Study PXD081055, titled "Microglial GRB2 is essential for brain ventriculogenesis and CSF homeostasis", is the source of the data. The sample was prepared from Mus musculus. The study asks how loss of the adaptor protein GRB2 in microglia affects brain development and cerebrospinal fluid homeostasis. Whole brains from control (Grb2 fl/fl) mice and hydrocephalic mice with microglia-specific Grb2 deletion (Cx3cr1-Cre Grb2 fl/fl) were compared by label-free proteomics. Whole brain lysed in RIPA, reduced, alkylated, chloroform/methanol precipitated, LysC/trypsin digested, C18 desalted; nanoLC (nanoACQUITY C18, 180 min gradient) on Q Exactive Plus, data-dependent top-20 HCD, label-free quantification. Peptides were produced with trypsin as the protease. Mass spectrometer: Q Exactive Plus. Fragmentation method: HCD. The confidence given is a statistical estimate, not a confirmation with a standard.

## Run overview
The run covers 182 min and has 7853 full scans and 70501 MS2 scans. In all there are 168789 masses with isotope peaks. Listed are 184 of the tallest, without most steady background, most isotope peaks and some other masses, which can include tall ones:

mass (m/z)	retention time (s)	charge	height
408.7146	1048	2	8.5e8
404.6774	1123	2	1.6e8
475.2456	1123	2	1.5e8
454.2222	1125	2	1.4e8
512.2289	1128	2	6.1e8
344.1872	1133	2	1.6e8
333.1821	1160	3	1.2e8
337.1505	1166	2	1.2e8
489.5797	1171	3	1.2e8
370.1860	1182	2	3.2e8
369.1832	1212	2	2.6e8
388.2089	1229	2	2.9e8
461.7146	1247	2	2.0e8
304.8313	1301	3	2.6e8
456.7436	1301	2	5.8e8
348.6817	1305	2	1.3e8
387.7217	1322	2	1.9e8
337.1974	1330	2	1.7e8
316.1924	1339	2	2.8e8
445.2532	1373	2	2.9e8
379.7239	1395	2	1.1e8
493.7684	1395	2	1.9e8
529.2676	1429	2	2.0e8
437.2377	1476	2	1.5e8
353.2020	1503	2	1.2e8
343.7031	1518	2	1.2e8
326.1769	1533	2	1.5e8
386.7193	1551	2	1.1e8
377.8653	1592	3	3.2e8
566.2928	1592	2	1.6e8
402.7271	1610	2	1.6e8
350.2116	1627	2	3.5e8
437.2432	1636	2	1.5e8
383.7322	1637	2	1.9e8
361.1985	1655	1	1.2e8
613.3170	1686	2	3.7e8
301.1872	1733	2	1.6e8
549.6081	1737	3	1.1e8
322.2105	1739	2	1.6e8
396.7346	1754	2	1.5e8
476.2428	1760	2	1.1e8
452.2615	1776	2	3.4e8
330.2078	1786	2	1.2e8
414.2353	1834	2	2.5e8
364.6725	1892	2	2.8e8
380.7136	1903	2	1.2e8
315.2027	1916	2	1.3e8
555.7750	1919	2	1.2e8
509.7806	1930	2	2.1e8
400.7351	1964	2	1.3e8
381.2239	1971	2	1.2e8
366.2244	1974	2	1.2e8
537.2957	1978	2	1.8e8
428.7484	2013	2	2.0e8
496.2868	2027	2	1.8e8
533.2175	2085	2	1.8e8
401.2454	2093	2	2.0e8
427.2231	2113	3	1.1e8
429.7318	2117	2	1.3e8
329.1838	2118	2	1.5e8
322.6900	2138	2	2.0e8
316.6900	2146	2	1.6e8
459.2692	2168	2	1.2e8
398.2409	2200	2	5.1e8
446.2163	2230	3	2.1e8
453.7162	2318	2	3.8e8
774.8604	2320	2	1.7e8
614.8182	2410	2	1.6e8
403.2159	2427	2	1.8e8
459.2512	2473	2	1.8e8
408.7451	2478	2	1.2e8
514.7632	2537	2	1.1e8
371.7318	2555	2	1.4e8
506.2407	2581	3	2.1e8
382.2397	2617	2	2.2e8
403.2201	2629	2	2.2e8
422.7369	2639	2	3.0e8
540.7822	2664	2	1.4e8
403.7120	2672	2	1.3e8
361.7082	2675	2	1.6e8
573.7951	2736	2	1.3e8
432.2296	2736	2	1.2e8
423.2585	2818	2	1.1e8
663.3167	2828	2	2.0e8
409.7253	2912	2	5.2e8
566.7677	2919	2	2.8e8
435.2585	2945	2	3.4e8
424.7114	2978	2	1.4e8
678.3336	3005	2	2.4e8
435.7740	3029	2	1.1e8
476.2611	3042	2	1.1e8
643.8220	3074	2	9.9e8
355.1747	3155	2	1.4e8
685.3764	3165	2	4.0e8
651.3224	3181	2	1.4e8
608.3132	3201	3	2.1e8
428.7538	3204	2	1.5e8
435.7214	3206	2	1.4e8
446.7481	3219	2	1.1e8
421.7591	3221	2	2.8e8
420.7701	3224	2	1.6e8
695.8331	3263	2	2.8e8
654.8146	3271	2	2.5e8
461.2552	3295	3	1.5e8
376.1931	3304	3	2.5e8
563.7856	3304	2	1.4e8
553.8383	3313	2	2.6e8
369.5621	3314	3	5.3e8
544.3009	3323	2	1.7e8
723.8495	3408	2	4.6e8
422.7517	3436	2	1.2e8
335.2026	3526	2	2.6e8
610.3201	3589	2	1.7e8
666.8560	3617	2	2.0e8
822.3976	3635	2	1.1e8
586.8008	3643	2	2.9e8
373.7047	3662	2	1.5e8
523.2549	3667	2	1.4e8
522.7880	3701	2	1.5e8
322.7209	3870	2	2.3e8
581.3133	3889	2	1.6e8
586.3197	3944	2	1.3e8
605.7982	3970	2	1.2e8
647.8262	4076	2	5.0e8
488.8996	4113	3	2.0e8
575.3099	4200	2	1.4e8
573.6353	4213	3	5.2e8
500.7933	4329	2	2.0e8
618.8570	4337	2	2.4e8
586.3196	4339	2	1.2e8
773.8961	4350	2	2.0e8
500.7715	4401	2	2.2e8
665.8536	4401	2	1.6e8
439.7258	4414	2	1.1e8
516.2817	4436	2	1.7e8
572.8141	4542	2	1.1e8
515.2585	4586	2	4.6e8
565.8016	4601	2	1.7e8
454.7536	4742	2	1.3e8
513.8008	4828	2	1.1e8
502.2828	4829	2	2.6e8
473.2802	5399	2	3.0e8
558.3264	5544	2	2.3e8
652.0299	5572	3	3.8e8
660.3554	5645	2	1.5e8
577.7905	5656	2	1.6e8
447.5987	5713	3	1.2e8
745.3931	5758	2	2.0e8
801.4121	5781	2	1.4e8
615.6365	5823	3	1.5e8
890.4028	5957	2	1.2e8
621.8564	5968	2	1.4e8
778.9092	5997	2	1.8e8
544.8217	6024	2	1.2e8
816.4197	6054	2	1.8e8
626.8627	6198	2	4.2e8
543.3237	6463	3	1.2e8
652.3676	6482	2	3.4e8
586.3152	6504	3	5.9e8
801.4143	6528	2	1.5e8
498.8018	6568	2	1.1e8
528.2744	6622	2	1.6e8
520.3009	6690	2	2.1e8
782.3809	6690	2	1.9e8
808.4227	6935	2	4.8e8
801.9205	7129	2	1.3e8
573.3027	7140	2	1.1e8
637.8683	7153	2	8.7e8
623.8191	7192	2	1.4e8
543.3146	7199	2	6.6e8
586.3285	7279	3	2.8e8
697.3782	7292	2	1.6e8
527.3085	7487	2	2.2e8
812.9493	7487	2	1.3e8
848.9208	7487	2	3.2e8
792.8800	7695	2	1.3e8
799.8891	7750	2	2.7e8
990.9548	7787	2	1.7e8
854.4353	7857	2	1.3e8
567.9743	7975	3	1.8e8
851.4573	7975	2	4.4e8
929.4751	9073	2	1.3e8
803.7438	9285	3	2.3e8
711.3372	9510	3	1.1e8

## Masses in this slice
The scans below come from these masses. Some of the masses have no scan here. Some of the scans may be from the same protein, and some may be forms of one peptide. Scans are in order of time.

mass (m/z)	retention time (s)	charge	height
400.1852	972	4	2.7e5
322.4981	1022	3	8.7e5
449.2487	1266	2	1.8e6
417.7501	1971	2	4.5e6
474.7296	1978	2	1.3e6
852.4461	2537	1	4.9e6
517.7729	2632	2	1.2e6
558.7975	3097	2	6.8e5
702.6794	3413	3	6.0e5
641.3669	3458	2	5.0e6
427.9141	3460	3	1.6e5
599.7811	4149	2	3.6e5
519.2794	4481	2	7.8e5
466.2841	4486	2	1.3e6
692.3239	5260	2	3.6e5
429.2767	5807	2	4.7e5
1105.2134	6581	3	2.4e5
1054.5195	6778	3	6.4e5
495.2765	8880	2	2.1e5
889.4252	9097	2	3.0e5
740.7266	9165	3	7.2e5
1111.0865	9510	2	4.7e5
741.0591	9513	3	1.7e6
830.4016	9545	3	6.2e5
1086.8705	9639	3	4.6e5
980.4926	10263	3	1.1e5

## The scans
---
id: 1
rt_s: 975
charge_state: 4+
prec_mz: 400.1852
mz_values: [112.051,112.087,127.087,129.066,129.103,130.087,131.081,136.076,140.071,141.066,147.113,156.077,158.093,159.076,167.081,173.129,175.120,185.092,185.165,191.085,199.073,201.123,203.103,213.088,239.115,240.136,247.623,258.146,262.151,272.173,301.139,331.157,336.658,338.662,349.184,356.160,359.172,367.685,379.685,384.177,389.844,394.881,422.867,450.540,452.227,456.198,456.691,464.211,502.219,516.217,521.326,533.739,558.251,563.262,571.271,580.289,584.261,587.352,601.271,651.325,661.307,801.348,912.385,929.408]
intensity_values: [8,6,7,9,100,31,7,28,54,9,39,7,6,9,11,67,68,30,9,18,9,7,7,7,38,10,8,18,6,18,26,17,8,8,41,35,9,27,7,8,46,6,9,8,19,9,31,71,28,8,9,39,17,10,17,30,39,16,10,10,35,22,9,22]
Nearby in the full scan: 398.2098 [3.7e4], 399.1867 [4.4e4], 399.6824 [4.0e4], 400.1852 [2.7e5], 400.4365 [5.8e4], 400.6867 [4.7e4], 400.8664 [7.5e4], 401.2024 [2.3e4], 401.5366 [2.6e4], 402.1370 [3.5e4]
Ion assignments: 112.087 -> imm. R-NH3; 158.093 -> y1-NH3; 175.120 -> y1; 203.103 -> a2; 213.088 -> b2-H2O; 262.151 -> y2; 301.139 -> y5++; 336.658 -> y6++; 349.184 -> y3; 356.160 -> y9+++; 389.844 -> y10+++; 422.867 -> y11+++; 456.198 -> y8-H2O++; 456.691 -> y8-NH3++; 464.211 -> y4; 533.739 -> y9++; 584.261 -> y10++; 601.271 -> y5; 801.348 -> y7; 912.385 -> y8-NH3; 929.408 -> y8
Putative IDs:
#1 ETTVTHQEAHDSSR	very strong, 99%

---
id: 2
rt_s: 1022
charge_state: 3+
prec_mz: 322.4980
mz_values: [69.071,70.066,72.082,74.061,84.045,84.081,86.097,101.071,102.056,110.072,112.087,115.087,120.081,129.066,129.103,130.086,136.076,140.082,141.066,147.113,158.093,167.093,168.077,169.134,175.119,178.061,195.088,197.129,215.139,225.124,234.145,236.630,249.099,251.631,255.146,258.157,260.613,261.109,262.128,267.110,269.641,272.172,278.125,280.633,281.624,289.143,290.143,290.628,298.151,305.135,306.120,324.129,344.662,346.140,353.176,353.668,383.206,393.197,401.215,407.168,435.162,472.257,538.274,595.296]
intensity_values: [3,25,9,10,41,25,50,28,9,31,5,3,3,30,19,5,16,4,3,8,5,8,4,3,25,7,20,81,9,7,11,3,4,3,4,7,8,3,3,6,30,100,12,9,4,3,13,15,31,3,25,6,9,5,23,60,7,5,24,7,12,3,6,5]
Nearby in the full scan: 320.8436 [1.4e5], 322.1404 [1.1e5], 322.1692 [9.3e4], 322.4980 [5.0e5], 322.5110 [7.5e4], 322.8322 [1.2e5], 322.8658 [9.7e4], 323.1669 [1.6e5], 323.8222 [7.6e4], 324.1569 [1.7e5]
Ion assignments: 70.066 -> imm. P; 84.045 -> imm. E-H2O; 86.097 -> imm. L/I; 101.071 -> imm. Q; 102.056 -> a1; 110.072 -> imm. H; 112.087 -> imm. R-NH3; 158.093 -> y1-NH3; 167.093 -> internal GH-CO; 175.119 -> y1; 195.088 -> internal GH; 215.139 -> a2; 225.124 -> b2-H2O; 249.099 -> internal HE-H2O; 255.146 -> y2-NH3; 267.110 -> internal HE; 269.641 -> y4++; 272.172 -> y2; 289.143 -> y5-H2O++; 298.151 -> y5++; 306.120 -> internal GHE-H2O; 324.129 -> internal GHE; 353.668 -> y6-NH3++; 383.206 -> y3-H2O; 401.215 -> y3; 538.274 -> y4; 595.296 -> y5
Putative IDs:
#1 EIQGHEPR	very strong, 99%

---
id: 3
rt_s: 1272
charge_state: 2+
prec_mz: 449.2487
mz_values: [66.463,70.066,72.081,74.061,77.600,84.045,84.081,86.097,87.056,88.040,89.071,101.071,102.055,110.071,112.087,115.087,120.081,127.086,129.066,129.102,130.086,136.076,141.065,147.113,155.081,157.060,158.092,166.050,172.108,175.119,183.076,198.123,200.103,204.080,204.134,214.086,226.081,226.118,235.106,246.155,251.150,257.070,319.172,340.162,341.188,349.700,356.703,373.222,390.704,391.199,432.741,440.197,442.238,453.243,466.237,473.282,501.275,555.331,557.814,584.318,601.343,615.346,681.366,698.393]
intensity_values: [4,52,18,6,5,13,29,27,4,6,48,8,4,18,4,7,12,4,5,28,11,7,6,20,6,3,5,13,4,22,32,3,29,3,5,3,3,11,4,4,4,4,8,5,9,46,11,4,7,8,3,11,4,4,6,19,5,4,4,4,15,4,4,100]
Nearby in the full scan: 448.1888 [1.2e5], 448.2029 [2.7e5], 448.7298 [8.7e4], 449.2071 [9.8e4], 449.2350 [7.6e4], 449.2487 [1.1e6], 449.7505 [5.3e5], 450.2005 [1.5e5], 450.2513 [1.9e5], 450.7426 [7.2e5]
Ion assignments: 70.066 -> imm. P; 84.045 -> imm. Q-NH3; 86.097 -> imm. L/I; 87.056 -> imm. N; 101.071 -> imm. Q; 112.087 -> imm. R-NH3; 158.092 -> y1-NH3; 172.108 -> a2; 175.119 -> y1; 183.076 -> b2-NH3; 198.123 -> internal QP-CO; 200.103 -> b2; 226.118 -> internal QP; 246.155 -> y2; 340.162 -> internal PQN; 341.188 -> y6-NH3++; 349.700 -> y6++; 453.243 -> internal PQNL; 473.282 -> y4; 584.318 -> y5-NH3; 601.343 -> y5; 681.366 -> y6-NH3; 698.393 -> y6
Putative IDs:
#1 AQPQNLAR	very strong, 99%

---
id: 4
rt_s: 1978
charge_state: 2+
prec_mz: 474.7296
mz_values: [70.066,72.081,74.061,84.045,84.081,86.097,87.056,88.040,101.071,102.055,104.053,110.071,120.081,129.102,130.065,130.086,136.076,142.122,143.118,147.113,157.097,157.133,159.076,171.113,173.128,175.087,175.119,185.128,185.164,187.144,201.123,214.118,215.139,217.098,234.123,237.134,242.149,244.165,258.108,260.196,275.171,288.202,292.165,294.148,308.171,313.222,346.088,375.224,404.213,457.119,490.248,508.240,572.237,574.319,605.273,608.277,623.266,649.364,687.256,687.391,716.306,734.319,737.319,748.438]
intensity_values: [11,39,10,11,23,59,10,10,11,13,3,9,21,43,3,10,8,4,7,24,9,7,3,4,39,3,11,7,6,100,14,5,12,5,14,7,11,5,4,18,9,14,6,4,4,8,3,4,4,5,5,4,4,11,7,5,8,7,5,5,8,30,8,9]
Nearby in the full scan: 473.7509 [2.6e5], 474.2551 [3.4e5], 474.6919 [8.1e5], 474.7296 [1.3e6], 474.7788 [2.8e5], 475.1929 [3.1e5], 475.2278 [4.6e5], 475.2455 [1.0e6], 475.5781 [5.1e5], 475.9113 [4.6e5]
Ion assignments: 74.061 -> a1; 84.045 -> imm. E-H2O; 84.081 -> imm. K-NH3; 86.097 -> imm. L/I; 88.040 -> imm. D; 102.055 -> imm. E; 129.102 -> y1-H2O; 130.086 -> y1-NH3; 147.113 -> y1; 187.144 -> a2; 215.139 -> b2; 260.196 -> y2; 346.088 -> internal DDD; 375.224 -> y3; 490.248 -> y4; 605.273 -> y5; 716.306 -> y6-H2O; 734.319 -> y6
Putative IDs:
#1 TIEDDDLK	very strong, 99%
Probably mixed in: VHAENGELVAEGAK, 3+, precursor 475.24. Ions: 237.134 -> b2; 275.171 -> y3; 308.171 -> b3; 404.213 -> y4; 574.319 -> y6; 608.277 -> b6; 737.319 -> b7

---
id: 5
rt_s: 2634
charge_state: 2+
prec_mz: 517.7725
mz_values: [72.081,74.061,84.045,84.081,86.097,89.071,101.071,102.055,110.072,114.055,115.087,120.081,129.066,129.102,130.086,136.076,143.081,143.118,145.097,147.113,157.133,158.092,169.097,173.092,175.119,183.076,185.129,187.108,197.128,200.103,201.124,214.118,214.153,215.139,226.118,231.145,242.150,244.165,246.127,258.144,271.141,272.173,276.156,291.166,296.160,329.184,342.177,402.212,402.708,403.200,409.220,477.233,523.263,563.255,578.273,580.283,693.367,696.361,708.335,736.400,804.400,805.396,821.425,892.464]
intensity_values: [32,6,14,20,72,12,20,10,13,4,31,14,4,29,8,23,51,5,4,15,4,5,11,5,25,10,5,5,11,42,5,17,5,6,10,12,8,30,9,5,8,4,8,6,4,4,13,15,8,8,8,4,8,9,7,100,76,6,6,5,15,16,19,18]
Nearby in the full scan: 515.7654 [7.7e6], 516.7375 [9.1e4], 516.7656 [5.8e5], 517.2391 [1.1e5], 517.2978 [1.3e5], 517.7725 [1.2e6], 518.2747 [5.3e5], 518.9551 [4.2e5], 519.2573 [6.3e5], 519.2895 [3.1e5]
Ion assignments: 84.045 -> imm. Q-NH3; 86.097 -> imm. L/I; 101.071 -> imm. Q; 115.087 -> a2; 120.081 -> imm. F; 143.081 -> b2; 158.092 -> y1-NH3; 175.119 -> y1; 200.103 -> internal AQ; 214.118 -> b3; 214.153 -> internal QI-CO; 242.150 -> internal QI; 271.141 -> internal AAQ; 342.177 -> b4; 402.212 -> y7-H2O++; 409.220 -> y3; 523.263 -> y4; 563.255 -> y5-NH3; 580.283 -> y5; 693.367 -> y6; 804.400 -> y7-NH3; 805.396 -> y7-NH3 isotope; 821.425 -> y7; 892.464 -> y8
Putative IDs:
#1 AAAQIGNSFR	very strong, 99%

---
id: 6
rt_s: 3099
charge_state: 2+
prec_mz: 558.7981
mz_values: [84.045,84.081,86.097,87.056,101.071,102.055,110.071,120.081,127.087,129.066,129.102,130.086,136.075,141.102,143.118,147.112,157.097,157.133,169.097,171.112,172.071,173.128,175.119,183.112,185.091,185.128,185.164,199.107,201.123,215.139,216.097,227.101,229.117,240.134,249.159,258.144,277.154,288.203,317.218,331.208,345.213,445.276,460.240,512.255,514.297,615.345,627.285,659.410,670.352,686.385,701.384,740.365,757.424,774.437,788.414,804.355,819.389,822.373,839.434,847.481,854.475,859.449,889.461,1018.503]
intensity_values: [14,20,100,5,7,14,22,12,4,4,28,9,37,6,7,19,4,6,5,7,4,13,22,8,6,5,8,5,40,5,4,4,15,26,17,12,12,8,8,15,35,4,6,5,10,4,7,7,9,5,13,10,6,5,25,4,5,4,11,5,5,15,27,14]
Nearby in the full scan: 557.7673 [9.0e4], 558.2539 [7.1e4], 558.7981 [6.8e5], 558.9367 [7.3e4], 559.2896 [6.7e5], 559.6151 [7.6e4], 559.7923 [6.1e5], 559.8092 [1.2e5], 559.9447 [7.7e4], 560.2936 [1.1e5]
Ion assignments: 84.081 -> imm. K-NH3; 86.097 -> imm. L/I; 129.102 -> y1-H2O; 130.086 -> y1-NH3; 147.112 -> y1; 216.097 -> internal ASG; 240.134 -> b3-H2O; 258.144 -> b3; 345.213 -> y3; 460.240 -> y4; 701.384 -> y7; 788.414 -> y8; 859.449 -> y9
Putative IDs:
#1 GSLASGALDPTK	very strong, 99%

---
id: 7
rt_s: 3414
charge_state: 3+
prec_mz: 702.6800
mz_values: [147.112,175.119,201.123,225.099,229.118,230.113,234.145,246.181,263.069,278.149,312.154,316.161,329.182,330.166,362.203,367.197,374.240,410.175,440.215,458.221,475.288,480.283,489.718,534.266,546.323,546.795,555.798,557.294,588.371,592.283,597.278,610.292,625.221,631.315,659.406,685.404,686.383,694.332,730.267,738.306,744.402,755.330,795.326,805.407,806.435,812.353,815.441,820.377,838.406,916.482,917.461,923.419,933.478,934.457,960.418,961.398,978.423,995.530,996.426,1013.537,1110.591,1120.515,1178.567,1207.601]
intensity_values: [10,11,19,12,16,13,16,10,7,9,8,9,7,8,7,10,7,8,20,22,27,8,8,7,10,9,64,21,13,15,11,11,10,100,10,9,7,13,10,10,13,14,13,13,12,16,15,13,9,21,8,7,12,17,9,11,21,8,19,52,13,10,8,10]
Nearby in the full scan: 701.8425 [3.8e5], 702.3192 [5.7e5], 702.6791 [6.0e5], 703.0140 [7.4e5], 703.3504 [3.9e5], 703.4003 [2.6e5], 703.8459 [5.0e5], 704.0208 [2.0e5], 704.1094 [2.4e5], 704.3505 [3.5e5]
Ion assignments: 175.119 -> y1; 201.123 -> internal DL-CO; 229.118 -> internal DL; 316.161 -> y6++; 367.197 -> internal PPTA; 480.283 -> internal PPTAL; 489.718 -> b10-H2O++; 534.266 -> y5; 546.795 -> y11-H2O++; 555.798 -> y11++; 625.221 -> b6-NH3; 631.315 -> y6; 738.306 -> b7-NH3; 744.402 -> y7; 755.330 -> b7; 795.326 -> b8-NH3; 812.353 -> b8; 815.441 -> y8; 916.482 -> y9; 978.423 -> b10-H2O; 995.530 -> y10-H2O; 996.426 -> b10; 1013.537 -> y10; 1110.591 -> y11
Putative IDs:
#1 QSSHSDLGPSPPTALPSSANR	very strong, 99%
Probably mixed in: SHNASIIDM(+15.99)GEESENQLSK, 3+, precursor 702.32. Ions: 147.112 -> y1; 225.099 -> b2; 234.145 -> y2; 410.175 -> b4; 475.288 -> y4; 610.292 -> b6; 805.407 -> y7; 838.406 -> b8; 1120.515 -> y10

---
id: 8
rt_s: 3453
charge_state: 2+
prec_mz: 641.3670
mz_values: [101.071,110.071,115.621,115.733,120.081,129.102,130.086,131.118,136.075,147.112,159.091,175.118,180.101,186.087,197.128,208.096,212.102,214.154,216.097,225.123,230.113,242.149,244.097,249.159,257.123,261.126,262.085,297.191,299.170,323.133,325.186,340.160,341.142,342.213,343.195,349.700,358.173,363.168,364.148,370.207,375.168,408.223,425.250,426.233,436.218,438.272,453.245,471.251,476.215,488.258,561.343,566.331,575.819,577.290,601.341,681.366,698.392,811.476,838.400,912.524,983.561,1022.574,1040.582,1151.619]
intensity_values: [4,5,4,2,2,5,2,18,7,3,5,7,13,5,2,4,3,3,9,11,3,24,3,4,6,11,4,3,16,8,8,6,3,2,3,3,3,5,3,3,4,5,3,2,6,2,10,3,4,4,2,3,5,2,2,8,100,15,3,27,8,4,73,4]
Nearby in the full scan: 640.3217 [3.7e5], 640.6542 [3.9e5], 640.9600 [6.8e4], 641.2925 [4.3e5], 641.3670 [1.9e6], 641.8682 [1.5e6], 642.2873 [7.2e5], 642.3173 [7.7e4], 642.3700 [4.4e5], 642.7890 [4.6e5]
Ion assignments: 101.071 -> imm. Q; 175.118 -> y1; 186.087 -> internal QG; 212.102 -> internal GAT-H2O; 214.154 -> a2; 225.123 -> b2-NH3; 230.113 -> internal GAT; 242.149 -> b2; 257.123 -> internal QGA; 299.170 -> b3; 325.186 -> internal PIN; 342.213 -> a4; 343.195 -> internal GATI; 349.700 -> y6++; 358.173 -> internal QGAT; 370.207 -> b4; 438.272 -> internal IPIN; 453.245 -> b5-H2O; 471.251 -> b5; 488.258 -> y4; 566.331 -> b6-H2O; 575.819 -> y11-H2O++; 601.341 -> y5; 681.366 -> y6-NH3; 698.392 -> y6; 811.476 -> y7; 912.524 -> y8; 983.561 -> y9; 1022.574 -> y10-H2O; 1040.582 -> y10; 1151.619 -> y11-NH3
Putative IDs:
#1 IQGATIPINQAR	very strong, 99%

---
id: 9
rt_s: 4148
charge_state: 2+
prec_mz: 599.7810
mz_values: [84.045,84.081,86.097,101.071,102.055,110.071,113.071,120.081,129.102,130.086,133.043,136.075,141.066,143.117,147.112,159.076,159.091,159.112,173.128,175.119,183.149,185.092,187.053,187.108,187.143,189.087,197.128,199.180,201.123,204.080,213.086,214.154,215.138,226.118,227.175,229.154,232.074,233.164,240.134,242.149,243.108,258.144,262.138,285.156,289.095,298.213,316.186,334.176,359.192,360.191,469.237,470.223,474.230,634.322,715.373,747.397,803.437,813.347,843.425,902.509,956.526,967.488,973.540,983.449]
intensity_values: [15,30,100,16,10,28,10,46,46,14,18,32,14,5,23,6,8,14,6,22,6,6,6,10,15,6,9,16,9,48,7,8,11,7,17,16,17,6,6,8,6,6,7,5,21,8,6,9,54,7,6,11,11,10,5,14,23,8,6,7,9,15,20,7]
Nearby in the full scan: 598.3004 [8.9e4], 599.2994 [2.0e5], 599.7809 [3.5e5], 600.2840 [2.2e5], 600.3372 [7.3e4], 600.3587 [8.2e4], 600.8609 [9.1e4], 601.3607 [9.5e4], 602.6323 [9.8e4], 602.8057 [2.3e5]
Ion assignments: 84.045 -> imm. Q-NH3; 84.081 -> imm. K-NH3; 86.097 -> imm. L/I; 101.071 -> imm. Q; 120.081 -> imm. F; 129.102 -> y1-H2O; 130.086 -> y1-NH3; 133.043 -> a1; 136.075 -> imm. Y; 147.112 -> y1; 185.092 -> internal PD-CO; 204.080 -> a2; 213.086 -> internal PD; 226.118 -> internal QP; 232.074 -> b2; 262.138 -> y2; 289.095 -> b3; 334.176 -> internal GYL; 359.192 -> y3; 469.237 -> y4-H2O; 470.223 -> y4-NH3; 634.322 -> y5; 747.397 -> y6; 967.488 -> y8
Putative IDs:
#1 C(+57.02)AGYLFQPDK	very strong, 99%

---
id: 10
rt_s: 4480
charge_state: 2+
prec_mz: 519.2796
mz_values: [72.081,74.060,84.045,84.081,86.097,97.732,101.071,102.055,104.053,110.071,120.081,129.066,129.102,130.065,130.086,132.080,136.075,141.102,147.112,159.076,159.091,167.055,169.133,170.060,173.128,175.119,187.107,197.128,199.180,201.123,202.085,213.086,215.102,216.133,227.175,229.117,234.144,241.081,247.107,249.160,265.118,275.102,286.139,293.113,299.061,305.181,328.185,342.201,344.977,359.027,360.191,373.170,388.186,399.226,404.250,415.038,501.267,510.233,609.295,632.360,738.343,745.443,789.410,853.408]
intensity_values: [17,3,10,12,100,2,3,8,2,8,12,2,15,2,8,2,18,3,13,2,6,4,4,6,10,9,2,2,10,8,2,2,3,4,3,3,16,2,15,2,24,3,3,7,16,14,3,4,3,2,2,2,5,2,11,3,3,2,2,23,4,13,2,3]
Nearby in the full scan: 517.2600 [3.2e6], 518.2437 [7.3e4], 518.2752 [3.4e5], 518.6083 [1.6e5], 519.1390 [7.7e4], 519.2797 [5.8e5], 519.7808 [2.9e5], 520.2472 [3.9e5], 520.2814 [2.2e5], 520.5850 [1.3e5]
Ion assignments: 72.081 -> imm. V; 84.045 -> imm. E-H2O; 84.081 -> imm. K-NH3; 86.097 -> imm. L/I; 102.055 -> a1; 129.102 -> y1-H2O; 130.086 -> y1-NH3; 136.075 -> imm. Y; 147.112 -> y1; 159.076 -> internal AS; 187.107 -> internal DV-CO; 199.180 -> internal LI-CO; 201.123 -> internal ID-CO; 215.102 -> internal DV; 216.133 -> y2-H2O; 227.175 -> internal LI; 229.117 -> internal ID; 234.144 -> y2; 265.118 -> a2; 275.102 -> b2-H2O; 286.139 -> internal DVA; 293.113 -> b2; 305.181 -> y3; 328.185 -> internal IDV; 342.201 -> internal LID; 373.170 -> internal DVAS; 388.186 -> b3-H2O; 399.226 -> internal IDVA; 404.250 -> y4; 501.267 -> b4-H2O; 632.360 -> y6; 745.443 -> y7
Putative IDs:
#1 EYLIDVASK	very strong, 99%

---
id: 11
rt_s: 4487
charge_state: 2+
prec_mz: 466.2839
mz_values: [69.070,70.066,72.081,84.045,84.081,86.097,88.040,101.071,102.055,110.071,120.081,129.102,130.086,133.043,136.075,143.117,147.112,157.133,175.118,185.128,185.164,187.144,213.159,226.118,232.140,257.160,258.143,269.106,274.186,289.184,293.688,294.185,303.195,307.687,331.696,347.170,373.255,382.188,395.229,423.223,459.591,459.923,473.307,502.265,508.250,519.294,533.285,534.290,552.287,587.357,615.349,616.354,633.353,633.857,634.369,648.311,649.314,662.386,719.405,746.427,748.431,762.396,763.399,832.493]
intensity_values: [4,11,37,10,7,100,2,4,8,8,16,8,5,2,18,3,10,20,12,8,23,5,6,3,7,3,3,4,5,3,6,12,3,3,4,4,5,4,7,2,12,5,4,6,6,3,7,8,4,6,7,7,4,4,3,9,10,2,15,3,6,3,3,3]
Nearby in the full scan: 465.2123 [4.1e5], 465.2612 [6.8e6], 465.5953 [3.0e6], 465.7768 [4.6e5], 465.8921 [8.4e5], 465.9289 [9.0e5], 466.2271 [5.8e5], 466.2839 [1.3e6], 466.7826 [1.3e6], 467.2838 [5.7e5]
Ion assignments: 70.066 -> imm. P; 72.081 -> imm. V; 84.081 -> imm. K-NH3; 86.097 -> imm. L/I; 120.081 -> imm. F; 129.102 -> y1-H2O; 130.086 -> y1-NH3; 147.112 -> y1; 185.164 -> a2; 213.159 -> b2; 226.118 -> internal GPA; 294.185 -> y2; 331.696 -> y6++; 395.229 -> y3; 662.386 -> y6; 719.405 -> y7; 832.493 -> y8
Putative IDs:
#1 VLGPAVTFK	very strong, 99%

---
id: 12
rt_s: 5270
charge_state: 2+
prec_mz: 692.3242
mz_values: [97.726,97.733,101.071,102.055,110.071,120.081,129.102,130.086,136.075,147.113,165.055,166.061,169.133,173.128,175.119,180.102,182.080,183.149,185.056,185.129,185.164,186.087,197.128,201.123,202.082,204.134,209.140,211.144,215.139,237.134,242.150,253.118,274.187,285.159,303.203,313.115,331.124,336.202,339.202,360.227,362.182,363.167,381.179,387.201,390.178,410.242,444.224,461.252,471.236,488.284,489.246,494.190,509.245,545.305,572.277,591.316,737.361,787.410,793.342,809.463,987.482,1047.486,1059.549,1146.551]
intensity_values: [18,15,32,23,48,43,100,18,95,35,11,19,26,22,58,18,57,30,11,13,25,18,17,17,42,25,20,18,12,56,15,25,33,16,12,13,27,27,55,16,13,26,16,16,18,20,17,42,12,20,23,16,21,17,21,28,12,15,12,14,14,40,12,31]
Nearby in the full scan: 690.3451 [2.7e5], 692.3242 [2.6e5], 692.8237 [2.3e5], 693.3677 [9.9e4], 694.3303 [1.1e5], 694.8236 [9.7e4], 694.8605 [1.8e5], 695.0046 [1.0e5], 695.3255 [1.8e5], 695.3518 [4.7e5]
Ion assignments: 101.071 -> imm. Q; 102.055 -> imm. E; 136.075 -> imm. Y; 182.080 -> y1; 185.056 -> b2-NH3; 202.082 -> b2; 253.118 -> y2; 313.115 -> b3-H2O; 331.124 -> b3; 339.202 -> internal PIQ; 363.167 -> y3-H2O; 381.179 -> y3; 410.242 -> internal PIQA; 494.190 -> b4; 591.316 -> y5; 793.342 -> b7
Putative IDs:
#1 NSEYVAEPIQAY	very strong, 99%

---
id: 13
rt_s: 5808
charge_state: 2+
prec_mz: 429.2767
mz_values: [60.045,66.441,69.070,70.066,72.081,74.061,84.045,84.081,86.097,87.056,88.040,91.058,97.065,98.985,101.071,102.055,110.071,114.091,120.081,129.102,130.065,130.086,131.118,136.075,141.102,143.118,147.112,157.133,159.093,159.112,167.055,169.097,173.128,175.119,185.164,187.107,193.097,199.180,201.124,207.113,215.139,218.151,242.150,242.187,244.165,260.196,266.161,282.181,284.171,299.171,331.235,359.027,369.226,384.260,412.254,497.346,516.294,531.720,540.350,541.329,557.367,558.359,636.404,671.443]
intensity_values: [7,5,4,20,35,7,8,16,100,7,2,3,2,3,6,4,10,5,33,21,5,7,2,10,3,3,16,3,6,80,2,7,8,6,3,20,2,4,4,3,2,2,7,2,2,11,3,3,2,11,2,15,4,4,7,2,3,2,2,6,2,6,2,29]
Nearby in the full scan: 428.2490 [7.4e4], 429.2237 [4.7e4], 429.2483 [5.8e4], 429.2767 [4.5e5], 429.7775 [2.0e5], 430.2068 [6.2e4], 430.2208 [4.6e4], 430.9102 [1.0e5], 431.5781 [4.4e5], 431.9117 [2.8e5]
Ion assignments: 60.045 -> a1; 72.081 -> imm. V; 84.045 -> imm. Q-NH3; 84.081 -> imm. K-NH3; 86.097 -> imm. L/I; 101.071 -> imm. Q; 129.102 -> y1-H2O; 130.086 -> y1-NH3; 147.112 -> y1; 159.112 -> a2; 169.097 -> b2-H2O; 187.107 -> b2; 242.150 -> internal LQ; 242.187 -> y2-H2O; 260.196 -> y2; 282.181 -> b3-H2O; 299.171 -> internal LQG; 412.254 -> internal LQGL; 541.329 -> y5-NH3; 558.359 -> y5; 671.443 -> y6
Putative IDs:
#1 SVLQGLLK	strong, 90%

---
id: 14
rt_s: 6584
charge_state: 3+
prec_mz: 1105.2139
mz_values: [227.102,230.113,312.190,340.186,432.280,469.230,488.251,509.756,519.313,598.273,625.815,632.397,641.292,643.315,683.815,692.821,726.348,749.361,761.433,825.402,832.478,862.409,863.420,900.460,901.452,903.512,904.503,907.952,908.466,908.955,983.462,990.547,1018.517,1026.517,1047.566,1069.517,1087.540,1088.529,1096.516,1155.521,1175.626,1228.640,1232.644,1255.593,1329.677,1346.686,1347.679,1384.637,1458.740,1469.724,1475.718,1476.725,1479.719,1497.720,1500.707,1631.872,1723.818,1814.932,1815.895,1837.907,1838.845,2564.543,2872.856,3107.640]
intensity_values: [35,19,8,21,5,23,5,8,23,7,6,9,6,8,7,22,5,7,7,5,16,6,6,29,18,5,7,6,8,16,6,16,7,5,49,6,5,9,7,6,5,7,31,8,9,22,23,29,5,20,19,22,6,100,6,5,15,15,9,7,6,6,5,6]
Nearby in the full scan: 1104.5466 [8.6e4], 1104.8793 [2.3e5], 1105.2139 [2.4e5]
Ion assignments: 227.102 -> internal PE; 230.113 -> b3; 340.186 -> internal ELP; 432.280 -> y4; 469.230 -> internal EELP; 519.313 -> y5; 598.273 -> internal PEEEL; 632.397 -> y6; 683.815 -> b14-H2O++; 692.821 -> b14++; 726.348 -> b9-H2O; 749.361 -> b15++; 761.433 -> y7; 832.478 -> y8; 862.409 -> b17++; 900.460 -> b10; 903.512 -> y9; 907.952 -> y18++; 983.462 -> b19++; 990.547 -> y10; 1047.566 -> y11; 1175.626 -> y12; 1232.644 -> y13; 1255.593 -> b13; 1329.677 -> y14-NH3; 1346.686 -> y14; 1347.679 -> y14 isotope; 1384.637 -> b14; 1469.724 -> a15; 1475.718 -> y15; 1476.725 -> y15 isotope; 1479.719 -> b15-H2O; 1497.720 -> b15; 1723.818 -> b17; 1814.932 -> y18
Putative IDs:
#1 TGAAGDSLARPEEELPEIENGQGSAAEISTIAK at M+2	moderate, 80%
#2 TGAAGDSLARPEEELPEIEN(+0.98)GQGSAAEISTIAK at M+1	very weak, 15%
The extra dalton could be deamidation or an isotope peak.

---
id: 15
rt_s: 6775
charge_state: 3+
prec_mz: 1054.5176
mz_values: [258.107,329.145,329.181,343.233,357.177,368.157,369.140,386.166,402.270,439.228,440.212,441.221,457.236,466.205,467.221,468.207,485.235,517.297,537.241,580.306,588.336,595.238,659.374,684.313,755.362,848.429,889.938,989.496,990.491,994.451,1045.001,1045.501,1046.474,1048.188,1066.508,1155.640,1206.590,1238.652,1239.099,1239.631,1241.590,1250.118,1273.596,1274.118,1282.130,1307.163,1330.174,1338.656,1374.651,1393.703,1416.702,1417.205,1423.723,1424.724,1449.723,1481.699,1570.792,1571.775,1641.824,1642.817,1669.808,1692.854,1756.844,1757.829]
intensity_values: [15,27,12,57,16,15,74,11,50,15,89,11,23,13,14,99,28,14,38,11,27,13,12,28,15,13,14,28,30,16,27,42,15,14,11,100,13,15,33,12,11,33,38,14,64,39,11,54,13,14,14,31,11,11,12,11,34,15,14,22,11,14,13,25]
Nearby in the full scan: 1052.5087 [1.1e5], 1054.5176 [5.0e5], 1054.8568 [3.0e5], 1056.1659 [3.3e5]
Ion assignments: 258.107 -> internal QE; 329.145 -> b3; 357.177 -> internal AEGV; 368.157 -> b4-H2O; 369.140 -> b4-NH3; 386.166 -> b4; 402.270 -> y4; 439.228 -> internal LSHT; 457.236 -> a5; 467.221 -> b5-H2O; 468.207 -> b5-NH3; 485.235 -> b5; 517.297 -> y5; 580.306 -> b6-H2O; 588.336 -> y6; 659.374 -> y7; 755.362 -> b8-NH3; 994.451 -> b18-H2O++; 1048.188 -> precursor-H2O+++; 1155.640 -> y12; 1250.118 -> y24-CH4SO++; 1273.596 -> b12-H2O; 1282.130 -> y24++; 1338.656 -> y25++; 1416.702 -> y27++; 1417.205 -> y27++ isotope; 1669.808 -> y16; 1692.854 -> y17-CH4SO; 1756.844 -> y17
Putative IDs:
#1 QAEGVLSSQEYVLSHTEM(+15.99)PGTLQAADAAIK at M+1	strong, 90%

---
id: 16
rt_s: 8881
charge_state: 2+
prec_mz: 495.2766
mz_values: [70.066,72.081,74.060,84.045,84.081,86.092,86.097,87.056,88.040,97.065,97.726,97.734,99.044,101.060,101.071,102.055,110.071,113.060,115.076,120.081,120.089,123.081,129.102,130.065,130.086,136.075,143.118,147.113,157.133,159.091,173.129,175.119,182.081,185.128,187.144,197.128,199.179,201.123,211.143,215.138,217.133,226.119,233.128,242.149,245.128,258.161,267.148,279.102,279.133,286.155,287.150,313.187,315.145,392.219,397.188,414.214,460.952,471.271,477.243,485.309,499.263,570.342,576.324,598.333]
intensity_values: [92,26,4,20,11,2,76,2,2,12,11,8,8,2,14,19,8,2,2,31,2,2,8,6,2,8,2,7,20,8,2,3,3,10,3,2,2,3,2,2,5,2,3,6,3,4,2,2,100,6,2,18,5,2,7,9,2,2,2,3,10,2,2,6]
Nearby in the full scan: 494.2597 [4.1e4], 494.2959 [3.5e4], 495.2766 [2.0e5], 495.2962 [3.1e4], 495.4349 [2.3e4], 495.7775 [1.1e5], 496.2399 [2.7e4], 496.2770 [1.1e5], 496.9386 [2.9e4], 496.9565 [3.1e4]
Ion assignments: 70.066 -> imm. P; 72.081 -> imm. V; 84.045 -> imm. Q-NH3; 86.097 -> imm. L/I; 101.071 -> imm. Q; 136.075 -> imm. Y; 157.133 -> a2; 159.091 -> imm. W; 182.081 -> y1; 185.128 -> b2; 211.143 -> internal IP; 242.149 -> internal LQ; 258.161 -> internal WV-CO; 279.133 -> y2; 286.155 -> internal WV; 287.150 -> internal QW-CO; 313.187 -> b3; 315.145 -> internal QW; 392.219 -> y3; 414.214 -> internal QWV; 471.271 -> a4; 499.263 -> b4; 570.342 -> a5; 598.333 -> b5
Putative IDs:
#1 ALQWVIPY	very strong, 98%

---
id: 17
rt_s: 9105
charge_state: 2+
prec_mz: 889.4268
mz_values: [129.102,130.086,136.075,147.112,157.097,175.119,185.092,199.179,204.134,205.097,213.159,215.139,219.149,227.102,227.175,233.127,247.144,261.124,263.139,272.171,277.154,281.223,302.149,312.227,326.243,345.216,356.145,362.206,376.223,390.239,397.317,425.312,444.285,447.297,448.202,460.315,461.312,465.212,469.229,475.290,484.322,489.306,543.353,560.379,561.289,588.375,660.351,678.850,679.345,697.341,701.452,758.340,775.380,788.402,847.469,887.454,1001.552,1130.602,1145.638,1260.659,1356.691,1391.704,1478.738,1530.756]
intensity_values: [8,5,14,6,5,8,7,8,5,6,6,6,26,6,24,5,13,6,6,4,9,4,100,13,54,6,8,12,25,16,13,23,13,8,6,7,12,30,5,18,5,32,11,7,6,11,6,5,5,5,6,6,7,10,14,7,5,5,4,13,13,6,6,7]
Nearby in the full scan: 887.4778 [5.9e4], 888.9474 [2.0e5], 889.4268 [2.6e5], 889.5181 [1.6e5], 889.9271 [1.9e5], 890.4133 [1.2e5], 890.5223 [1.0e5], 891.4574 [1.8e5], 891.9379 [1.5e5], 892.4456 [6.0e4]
Ion assignments: 129.102 -> y1-H2O; 130.086 -> y1-NH3; 147.112 -> y1; 460.315 -> y4; 588.375 -> y5; 701.452 -> y6; 788.402 -> y14++; 1145.638 -> y10; 1260.659 -> y11; 1391.704 -> y12; 1478.738 -> y13
Putative IDs:
#1 DSPSMDDDTLLQSLLK	strong, 90%

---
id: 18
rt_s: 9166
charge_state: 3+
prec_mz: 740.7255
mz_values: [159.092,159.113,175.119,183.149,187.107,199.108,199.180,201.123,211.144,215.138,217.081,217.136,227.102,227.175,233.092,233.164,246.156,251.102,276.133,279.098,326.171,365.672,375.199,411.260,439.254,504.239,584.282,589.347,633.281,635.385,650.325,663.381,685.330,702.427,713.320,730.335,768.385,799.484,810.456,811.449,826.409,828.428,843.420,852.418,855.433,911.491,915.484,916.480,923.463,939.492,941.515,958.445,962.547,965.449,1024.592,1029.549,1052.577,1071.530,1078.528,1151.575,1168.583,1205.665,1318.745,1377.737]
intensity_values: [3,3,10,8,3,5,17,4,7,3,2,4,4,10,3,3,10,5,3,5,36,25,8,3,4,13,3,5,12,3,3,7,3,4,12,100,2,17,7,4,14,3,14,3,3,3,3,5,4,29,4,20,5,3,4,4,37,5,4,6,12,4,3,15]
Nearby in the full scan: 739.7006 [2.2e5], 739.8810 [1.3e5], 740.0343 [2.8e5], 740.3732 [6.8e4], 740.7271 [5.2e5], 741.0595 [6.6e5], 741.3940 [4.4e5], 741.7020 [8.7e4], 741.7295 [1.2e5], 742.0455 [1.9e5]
Ion assignments: 175.119 -> y1; 183.149 -> internal LP-CO; 199.108 -> internal PE-CO; 199.180 -> a2; 211.144 -> internal LP; 227.102 -> internal PE; 227.175 -> b2; 246.156 -> y2; 326.171 -> internal PLD; 365.672 -> y6++; 375.199 -> y3; 439.254 -> internal LPLD; 504.239 -> y4; 633.281 -> y5; 635.385 -> a6; 663.381 -> b6; 730.335 -> y6; 810.456 -> b7; 843.420 -> y7; 939.492 -> b8; 958.445 -> y8; 1052.577 -> b9; 1071.530 -> y9; 1168.583 -> y10; 1377.737 -> b12
Putative IDs:
#1 ILLDAHFELPLDIPEEEAR	very strong, 99%

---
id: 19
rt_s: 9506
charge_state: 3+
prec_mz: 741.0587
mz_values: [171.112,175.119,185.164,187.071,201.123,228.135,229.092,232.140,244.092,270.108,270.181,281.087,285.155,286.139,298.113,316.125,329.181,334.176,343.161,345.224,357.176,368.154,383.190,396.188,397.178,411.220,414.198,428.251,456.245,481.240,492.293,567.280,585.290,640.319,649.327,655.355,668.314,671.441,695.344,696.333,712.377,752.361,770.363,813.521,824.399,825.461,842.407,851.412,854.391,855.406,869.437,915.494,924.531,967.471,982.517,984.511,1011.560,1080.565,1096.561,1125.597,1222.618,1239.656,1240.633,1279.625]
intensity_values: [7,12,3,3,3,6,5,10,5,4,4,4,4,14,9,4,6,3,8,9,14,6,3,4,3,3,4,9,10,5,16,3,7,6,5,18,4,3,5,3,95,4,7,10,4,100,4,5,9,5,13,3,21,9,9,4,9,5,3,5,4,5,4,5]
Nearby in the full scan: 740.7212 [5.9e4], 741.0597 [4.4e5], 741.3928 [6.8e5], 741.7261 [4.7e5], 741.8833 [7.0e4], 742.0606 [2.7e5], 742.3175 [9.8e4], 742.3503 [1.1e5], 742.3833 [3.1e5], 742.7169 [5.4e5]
Ion assignments: 171.112 -> b2; 175.119 -> y1; 187.071 -> internal DA; 228.135 -> internal IN; 229.092 -> internal NN; 232.140 -> y2; 244.092 -> internal GDA; 270.181 -> internal GVI; 285.155 -> internal QGV; 286.139 -> b3; 298.113 -> internal NNS-H2O; 316.125 -> internal NNS; 329.181 -> a4; 334.176 -> internal LGY; 343.161 -> internal GDAV; 345.224 -> y3; 357.176 -> b4; 414.198 -> internal VEQG; 428.251 -> a5; 456.245 -> b5; 492.293 -> y4; 567.280 -> b6-H2O; 585.290 -> b6; 655.355 -> y5; 712.377 -> y6; 752.361 -> b8-H2O; 770.363 -> b8; 825.461 -> y7; 869.437 -> b9; 924.531 -> y8; 982.517 -> b10; 1011.560 -> y9; 1096.561 -> b11; 1125.597 -> y10; 1222.618 -> y11-NH3; 1239.656 -> y11; 1279.625 -> b13-H2O
Putative IDs:
#1 LGDAVEQGVINNSVLGYFIGR	very strong, 99%

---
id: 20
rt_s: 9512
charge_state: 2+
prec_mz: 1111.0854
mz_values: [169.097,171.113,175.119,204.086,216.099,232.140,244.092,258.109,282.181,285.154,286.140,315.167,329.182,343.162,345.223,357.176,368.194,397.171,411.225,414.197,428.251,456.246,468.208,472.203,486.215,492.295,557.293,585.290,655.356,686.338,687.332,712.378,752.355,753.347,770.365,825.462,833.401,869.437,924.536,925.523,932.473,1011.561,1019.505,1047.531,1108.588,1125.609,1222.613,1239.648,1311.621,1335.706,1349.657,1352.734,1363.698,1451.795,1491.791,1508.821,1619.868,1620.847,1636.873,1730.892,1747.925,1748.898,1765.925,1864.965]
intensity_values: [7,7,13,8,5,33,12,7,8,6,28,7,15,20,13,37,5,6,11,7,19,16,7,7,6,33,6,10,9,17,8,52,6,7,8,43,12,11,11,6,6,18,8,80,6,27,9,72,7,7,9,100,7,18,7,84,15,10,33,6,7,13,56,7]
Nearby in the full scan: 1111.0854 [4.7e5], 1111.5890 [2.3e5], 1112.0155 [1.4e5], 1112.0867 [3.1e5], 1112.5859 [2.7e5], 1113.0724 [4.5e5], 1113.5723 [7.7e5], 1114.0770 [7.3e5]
The same neutral mass as scan 19, at another charge and at about the same time. Shared peaks include scan 19's y4, y5, y6, y7, y8, y9, y10 and y11.
Ion assignments: 171.113 -> b2; 175.119 -> y1; 232.140 -> y2; 244.092 -> internal GDA; 258.109 -> internal EQ; 285.154 -> internal QGV; 286.140 -> b3; 329.182 -> a4; 343.162 -> internal GDAV; 345.223 -> y3; 357.176 -> b4; 414.197 -> internal VEQG; 428.251 -> a5; 456.246 -> b5; 492.295 -> y4; 557.293 -> a6; 585.290 -> b6; 655.356 -> y5; 712.378 -> y6; 752.355 -> b8-H2O; 753.347 -> b8-NH3; 770.365 -> b8; 825.462 -> y7; 869.437 -> b9; 924.536 -> y8; 1011.561 -> y9; 1108.588 -> y10-NH3; 1125.609 -> y10; 1222.613 -> y11-NH3; 1239.648 -> y11; 1335.706 -> y12-NH3; 1352.734 -> y12; 1451.795 -> y13; 1491.791 -> b15-H2O; 1508.821 -> y14; 1619.868 -> y15-NH3; 1636.873 -> y15; 1747.925 -> y16-H2O; 1748.898 -> y16-NH3; 1765.925 -> y16
Putative IDs:
#1 LGDAVEQGVINNSVLGYFIGR	very strong, 99%

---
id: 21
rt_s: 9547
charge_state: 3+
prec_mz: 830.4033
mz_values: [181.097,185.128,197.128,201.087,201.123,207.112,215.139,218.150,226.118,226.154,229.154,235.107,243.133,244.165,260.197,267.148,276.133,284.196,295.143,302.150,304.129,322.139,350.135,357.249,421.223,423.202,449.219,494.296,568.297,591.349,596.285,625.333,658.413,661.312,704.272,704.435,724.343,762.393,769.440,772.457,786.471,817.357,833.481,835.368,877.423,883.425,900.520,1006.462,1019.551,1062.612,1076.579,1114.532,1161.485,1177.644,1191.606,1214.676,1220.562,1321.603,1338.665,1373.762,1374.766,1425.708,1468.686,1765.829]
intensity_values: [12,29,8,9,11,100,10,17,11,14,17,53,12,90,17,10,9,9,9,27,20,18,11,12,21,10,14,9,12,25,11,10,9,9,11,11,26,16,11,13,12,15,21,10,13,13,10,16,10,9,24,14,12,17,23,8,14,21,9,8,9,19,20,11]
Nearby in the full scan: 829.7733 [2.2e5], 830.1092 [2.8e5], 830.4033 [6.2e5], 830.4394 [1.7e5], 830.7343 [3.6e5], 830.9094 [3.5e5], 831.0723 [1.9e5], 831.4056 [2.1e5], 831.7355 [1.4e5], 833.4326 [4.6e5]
Ion assignments: 201.123 -> y2-NH3; 218.150 -> y2; 302.150 -> b3; 421.223 -> a4; 423.202 -> internal FFQ; 449.219 -> b4; 494.296 -> y4; 596.285 -> b5; 625.333 -> y5; 661.312 -> y11++; 724.343 -> b6; 762.393 -> y6; 877.423 -> y7; 883.425 -> y15++; 1006.462 -> y8; 1220.562 -> y10; 1321.603 -> y11; 1468.686 -> y12; 1765.829 -> y15
Putative IDs:
#1 PGFFFQPTVFTDVEDHMYIAK	very strong, 99%

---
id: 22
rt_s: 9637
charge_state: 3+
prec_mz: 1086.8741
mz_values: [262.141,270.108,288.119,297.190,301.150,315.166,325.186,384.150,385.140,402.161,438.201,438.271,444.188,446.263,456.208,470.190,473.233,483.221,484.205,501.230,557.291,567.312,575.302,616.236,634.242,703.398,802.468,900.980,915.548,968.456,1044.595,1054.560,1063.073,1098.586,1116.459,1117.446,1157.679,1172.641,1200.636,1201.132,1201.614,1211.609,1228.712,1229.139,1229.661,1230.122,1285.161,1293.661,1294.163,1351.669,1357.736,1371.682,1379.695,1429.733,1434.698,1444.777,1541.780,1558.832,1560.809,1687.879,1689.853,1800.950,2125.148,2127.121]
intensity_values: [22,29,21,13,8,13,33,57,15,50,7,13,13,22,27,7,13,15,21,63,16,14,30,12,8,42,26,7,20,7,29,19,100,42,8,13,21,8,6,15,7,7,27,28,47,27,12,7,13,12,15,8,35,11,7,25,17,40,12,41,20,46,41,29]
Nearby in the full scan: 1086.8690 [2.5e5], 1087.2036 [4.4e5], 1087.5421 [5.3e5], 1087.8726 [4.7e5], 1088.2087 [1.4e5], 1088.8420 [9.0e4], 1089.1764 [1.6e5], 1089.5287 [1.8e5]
Ion assignments: 262.141 -> y2; 270.108 -> b3-H2O; 288.119 -> b3; 315.166 -> internal TNV; 325.186 -> internal PNI; 384.150 -> b4-H2O; 385.140 -> b4-NH3; 402.161 -> b4; 438.271 -> internal PNIL; 446.263 -> y4; 473.233 -> a5; 483.221 -> b5-H2O; 484.205 -> b5-NH3; 501.230 -> b5; 557.291 -> y5-H2O; 567.312 -> internal PNILE; 575.302 -> y5; 703.398 -> y6; 802.468 -> y7; 900.980 -> y16++; 915.548 -> y8; 1044.595 -> y9; 1054.560 -> y19-NH3++; 1063.073 -> y19++; 1098.586 -> y20++; 1116.459 -> b12-H2O; 1117.446 -> b12-NH3; 1157.679 -> y10; 1200.636 -> y22++; 1201.132 -> y22++ isotope; 1228.712 -> y11; 1229.139 -> y23++; 1285.161 -> y24-NH3++; 1293.661 -> y24++; 1294.163 -> y24++ isotope; 1357.736 -> y12; 1379.695 -> y26++; 1444.777 -> y13; 1541.780 -> y14-NH3; 1558.832 -> y14; 1687.879 -> y15; 1800.950 -> y16; 2125.148 -> y19
Putative IDs:
#1 DATNVGDEGGFAPNILENSEALELVKEAIDK	very strong, 99%

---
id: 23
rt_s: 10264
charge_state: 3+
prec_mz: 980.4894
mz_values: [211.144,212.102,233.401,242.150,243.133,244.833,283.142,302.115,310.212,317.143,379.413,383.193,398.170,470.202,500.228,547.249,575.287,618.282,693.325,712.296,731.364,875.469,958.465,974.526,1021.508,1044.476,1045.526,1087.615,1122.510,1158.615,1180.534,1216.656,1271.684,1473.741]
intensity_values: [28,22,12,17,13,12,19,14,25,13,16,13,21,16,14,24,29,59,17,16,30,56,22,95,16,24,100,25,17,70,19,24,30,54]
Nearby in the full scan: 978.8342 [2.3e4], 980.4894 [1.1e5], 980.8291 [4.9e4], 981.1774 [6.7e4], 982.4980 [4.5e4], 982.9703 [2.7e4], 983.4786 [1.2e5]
Ion assignments: 383.193 -> internal SPTP; 398.170 -> b3; 547.249 -> y4; 618.282 -> y5; 731.364 -> y6; 1045.526 -> y9; 1158.615 -> y10; 1271.684 -> y11
Putative IDs:
#1 AYYSPTPGDVQNFVQIISNLLAEENR at M+1	moderate, 70%
#2 AYYSPTPGDVQN(+0.98)FVQIISNLLAEENR	very weak, 15%
The extra dalton could be deamidation or an isotope peak.

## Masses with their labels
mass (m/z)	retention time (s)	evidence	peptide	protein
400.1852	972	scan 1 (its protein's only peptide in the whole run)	ETTVTHQEAHDSSR	Hax1 (rests on one peptide)
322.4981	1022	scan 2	EIQGHEPR	Sptbn2
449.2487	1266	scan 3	AQPQNLAR	Ubxn6
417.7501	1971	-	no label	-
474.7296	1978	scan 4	TIEDDDLK	Ppm1h
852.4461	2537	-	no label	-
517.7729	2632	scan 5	AAAQIGNSFR	Gars1
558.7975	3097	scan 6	GSLASGALDPTK	Bcr
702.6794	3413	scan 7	QSSHSDLGPSPPTALPSSANR	Cttnbp2
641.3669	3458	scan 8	IQGATIPINQAR	Aldh1l1
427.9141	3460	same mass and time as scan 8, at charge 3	IQGATIPINQAR	Aldh1l1
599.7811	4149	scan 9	C(+57.02)AGYLFQPDK	Gad1
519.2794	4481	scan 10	EYLIDVASK	Wfs1
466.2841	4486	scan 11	VLGPAVTFK	Ptprn2
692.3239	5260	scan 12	NSEYVAEPIQAY	Xpnpep1
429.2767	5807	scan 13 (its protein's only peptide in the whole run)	SVLQGLLK	Zmiz1 (or a close relative) (rests on one peptide)
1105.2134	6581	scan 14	TGAAGDSLARPEEELPEIENGQGSAAEISTIAK at M+2 (uncertain)	Elfn2
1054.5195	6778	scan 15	QAEGVLSSQEYVLSHTEM(+15.99)PGTLQAADAAIK at M+1	Sptbn2
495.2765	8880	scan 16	ALQWVIPY	Rtl8b
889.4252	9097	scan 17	DSPSMDDDTLLQSLLK	Ptprn2
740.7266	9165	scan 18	ILLDAHFELPLDIPEEEAR	Unc13a
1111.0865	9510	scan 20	LGDAVEQGVINNSVLGYFIGR	Gars1
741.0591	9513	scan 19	LGDAVEQGVINNSVLGYFIGR	Gars1
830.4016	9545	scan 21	PGFFFQPTVFTDVEDHMYIAK	Aldh1l1
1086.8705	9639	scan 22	DATNVGDEGGFAPNILENSEALELVKEAIDK	Eno2
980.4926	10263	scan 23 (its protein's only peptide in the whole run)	AYYSPTPGDVQNFVQIISNLLAEENR at M+1 (uncertain)	Adgrb1 (rests on one peptide)

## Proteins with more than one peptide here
- Scans 2 and 15: 2 peptides of Spectrin beta chain (Sptbn2, Q68FG2). These scans cover residues 1183-1212 and 1536-1543 of its 2388 residues.
- Scans 5, 19 and 20: 2 peptides of Glycine--tRNA ligase (Gars1, Q9CZD3). These scans cover residues 312-321 and 382-402 of its 729 residues.
- Scans 8 and 21: 2 peptides of Cytosolic 10-formyltetrahydrofolate dehydrogenase (Aldh1l1, Q8R0Y6). These scans cover residues 540-551 and 782-802 of its 902 residues.
- Scans 11 and 17: 2 peptides of Receptor-type tyrosine-protein phosphatase N2 (Ptprn2, P80560). These scans cover residues 290-305 and 535-543 of its 1001 residues.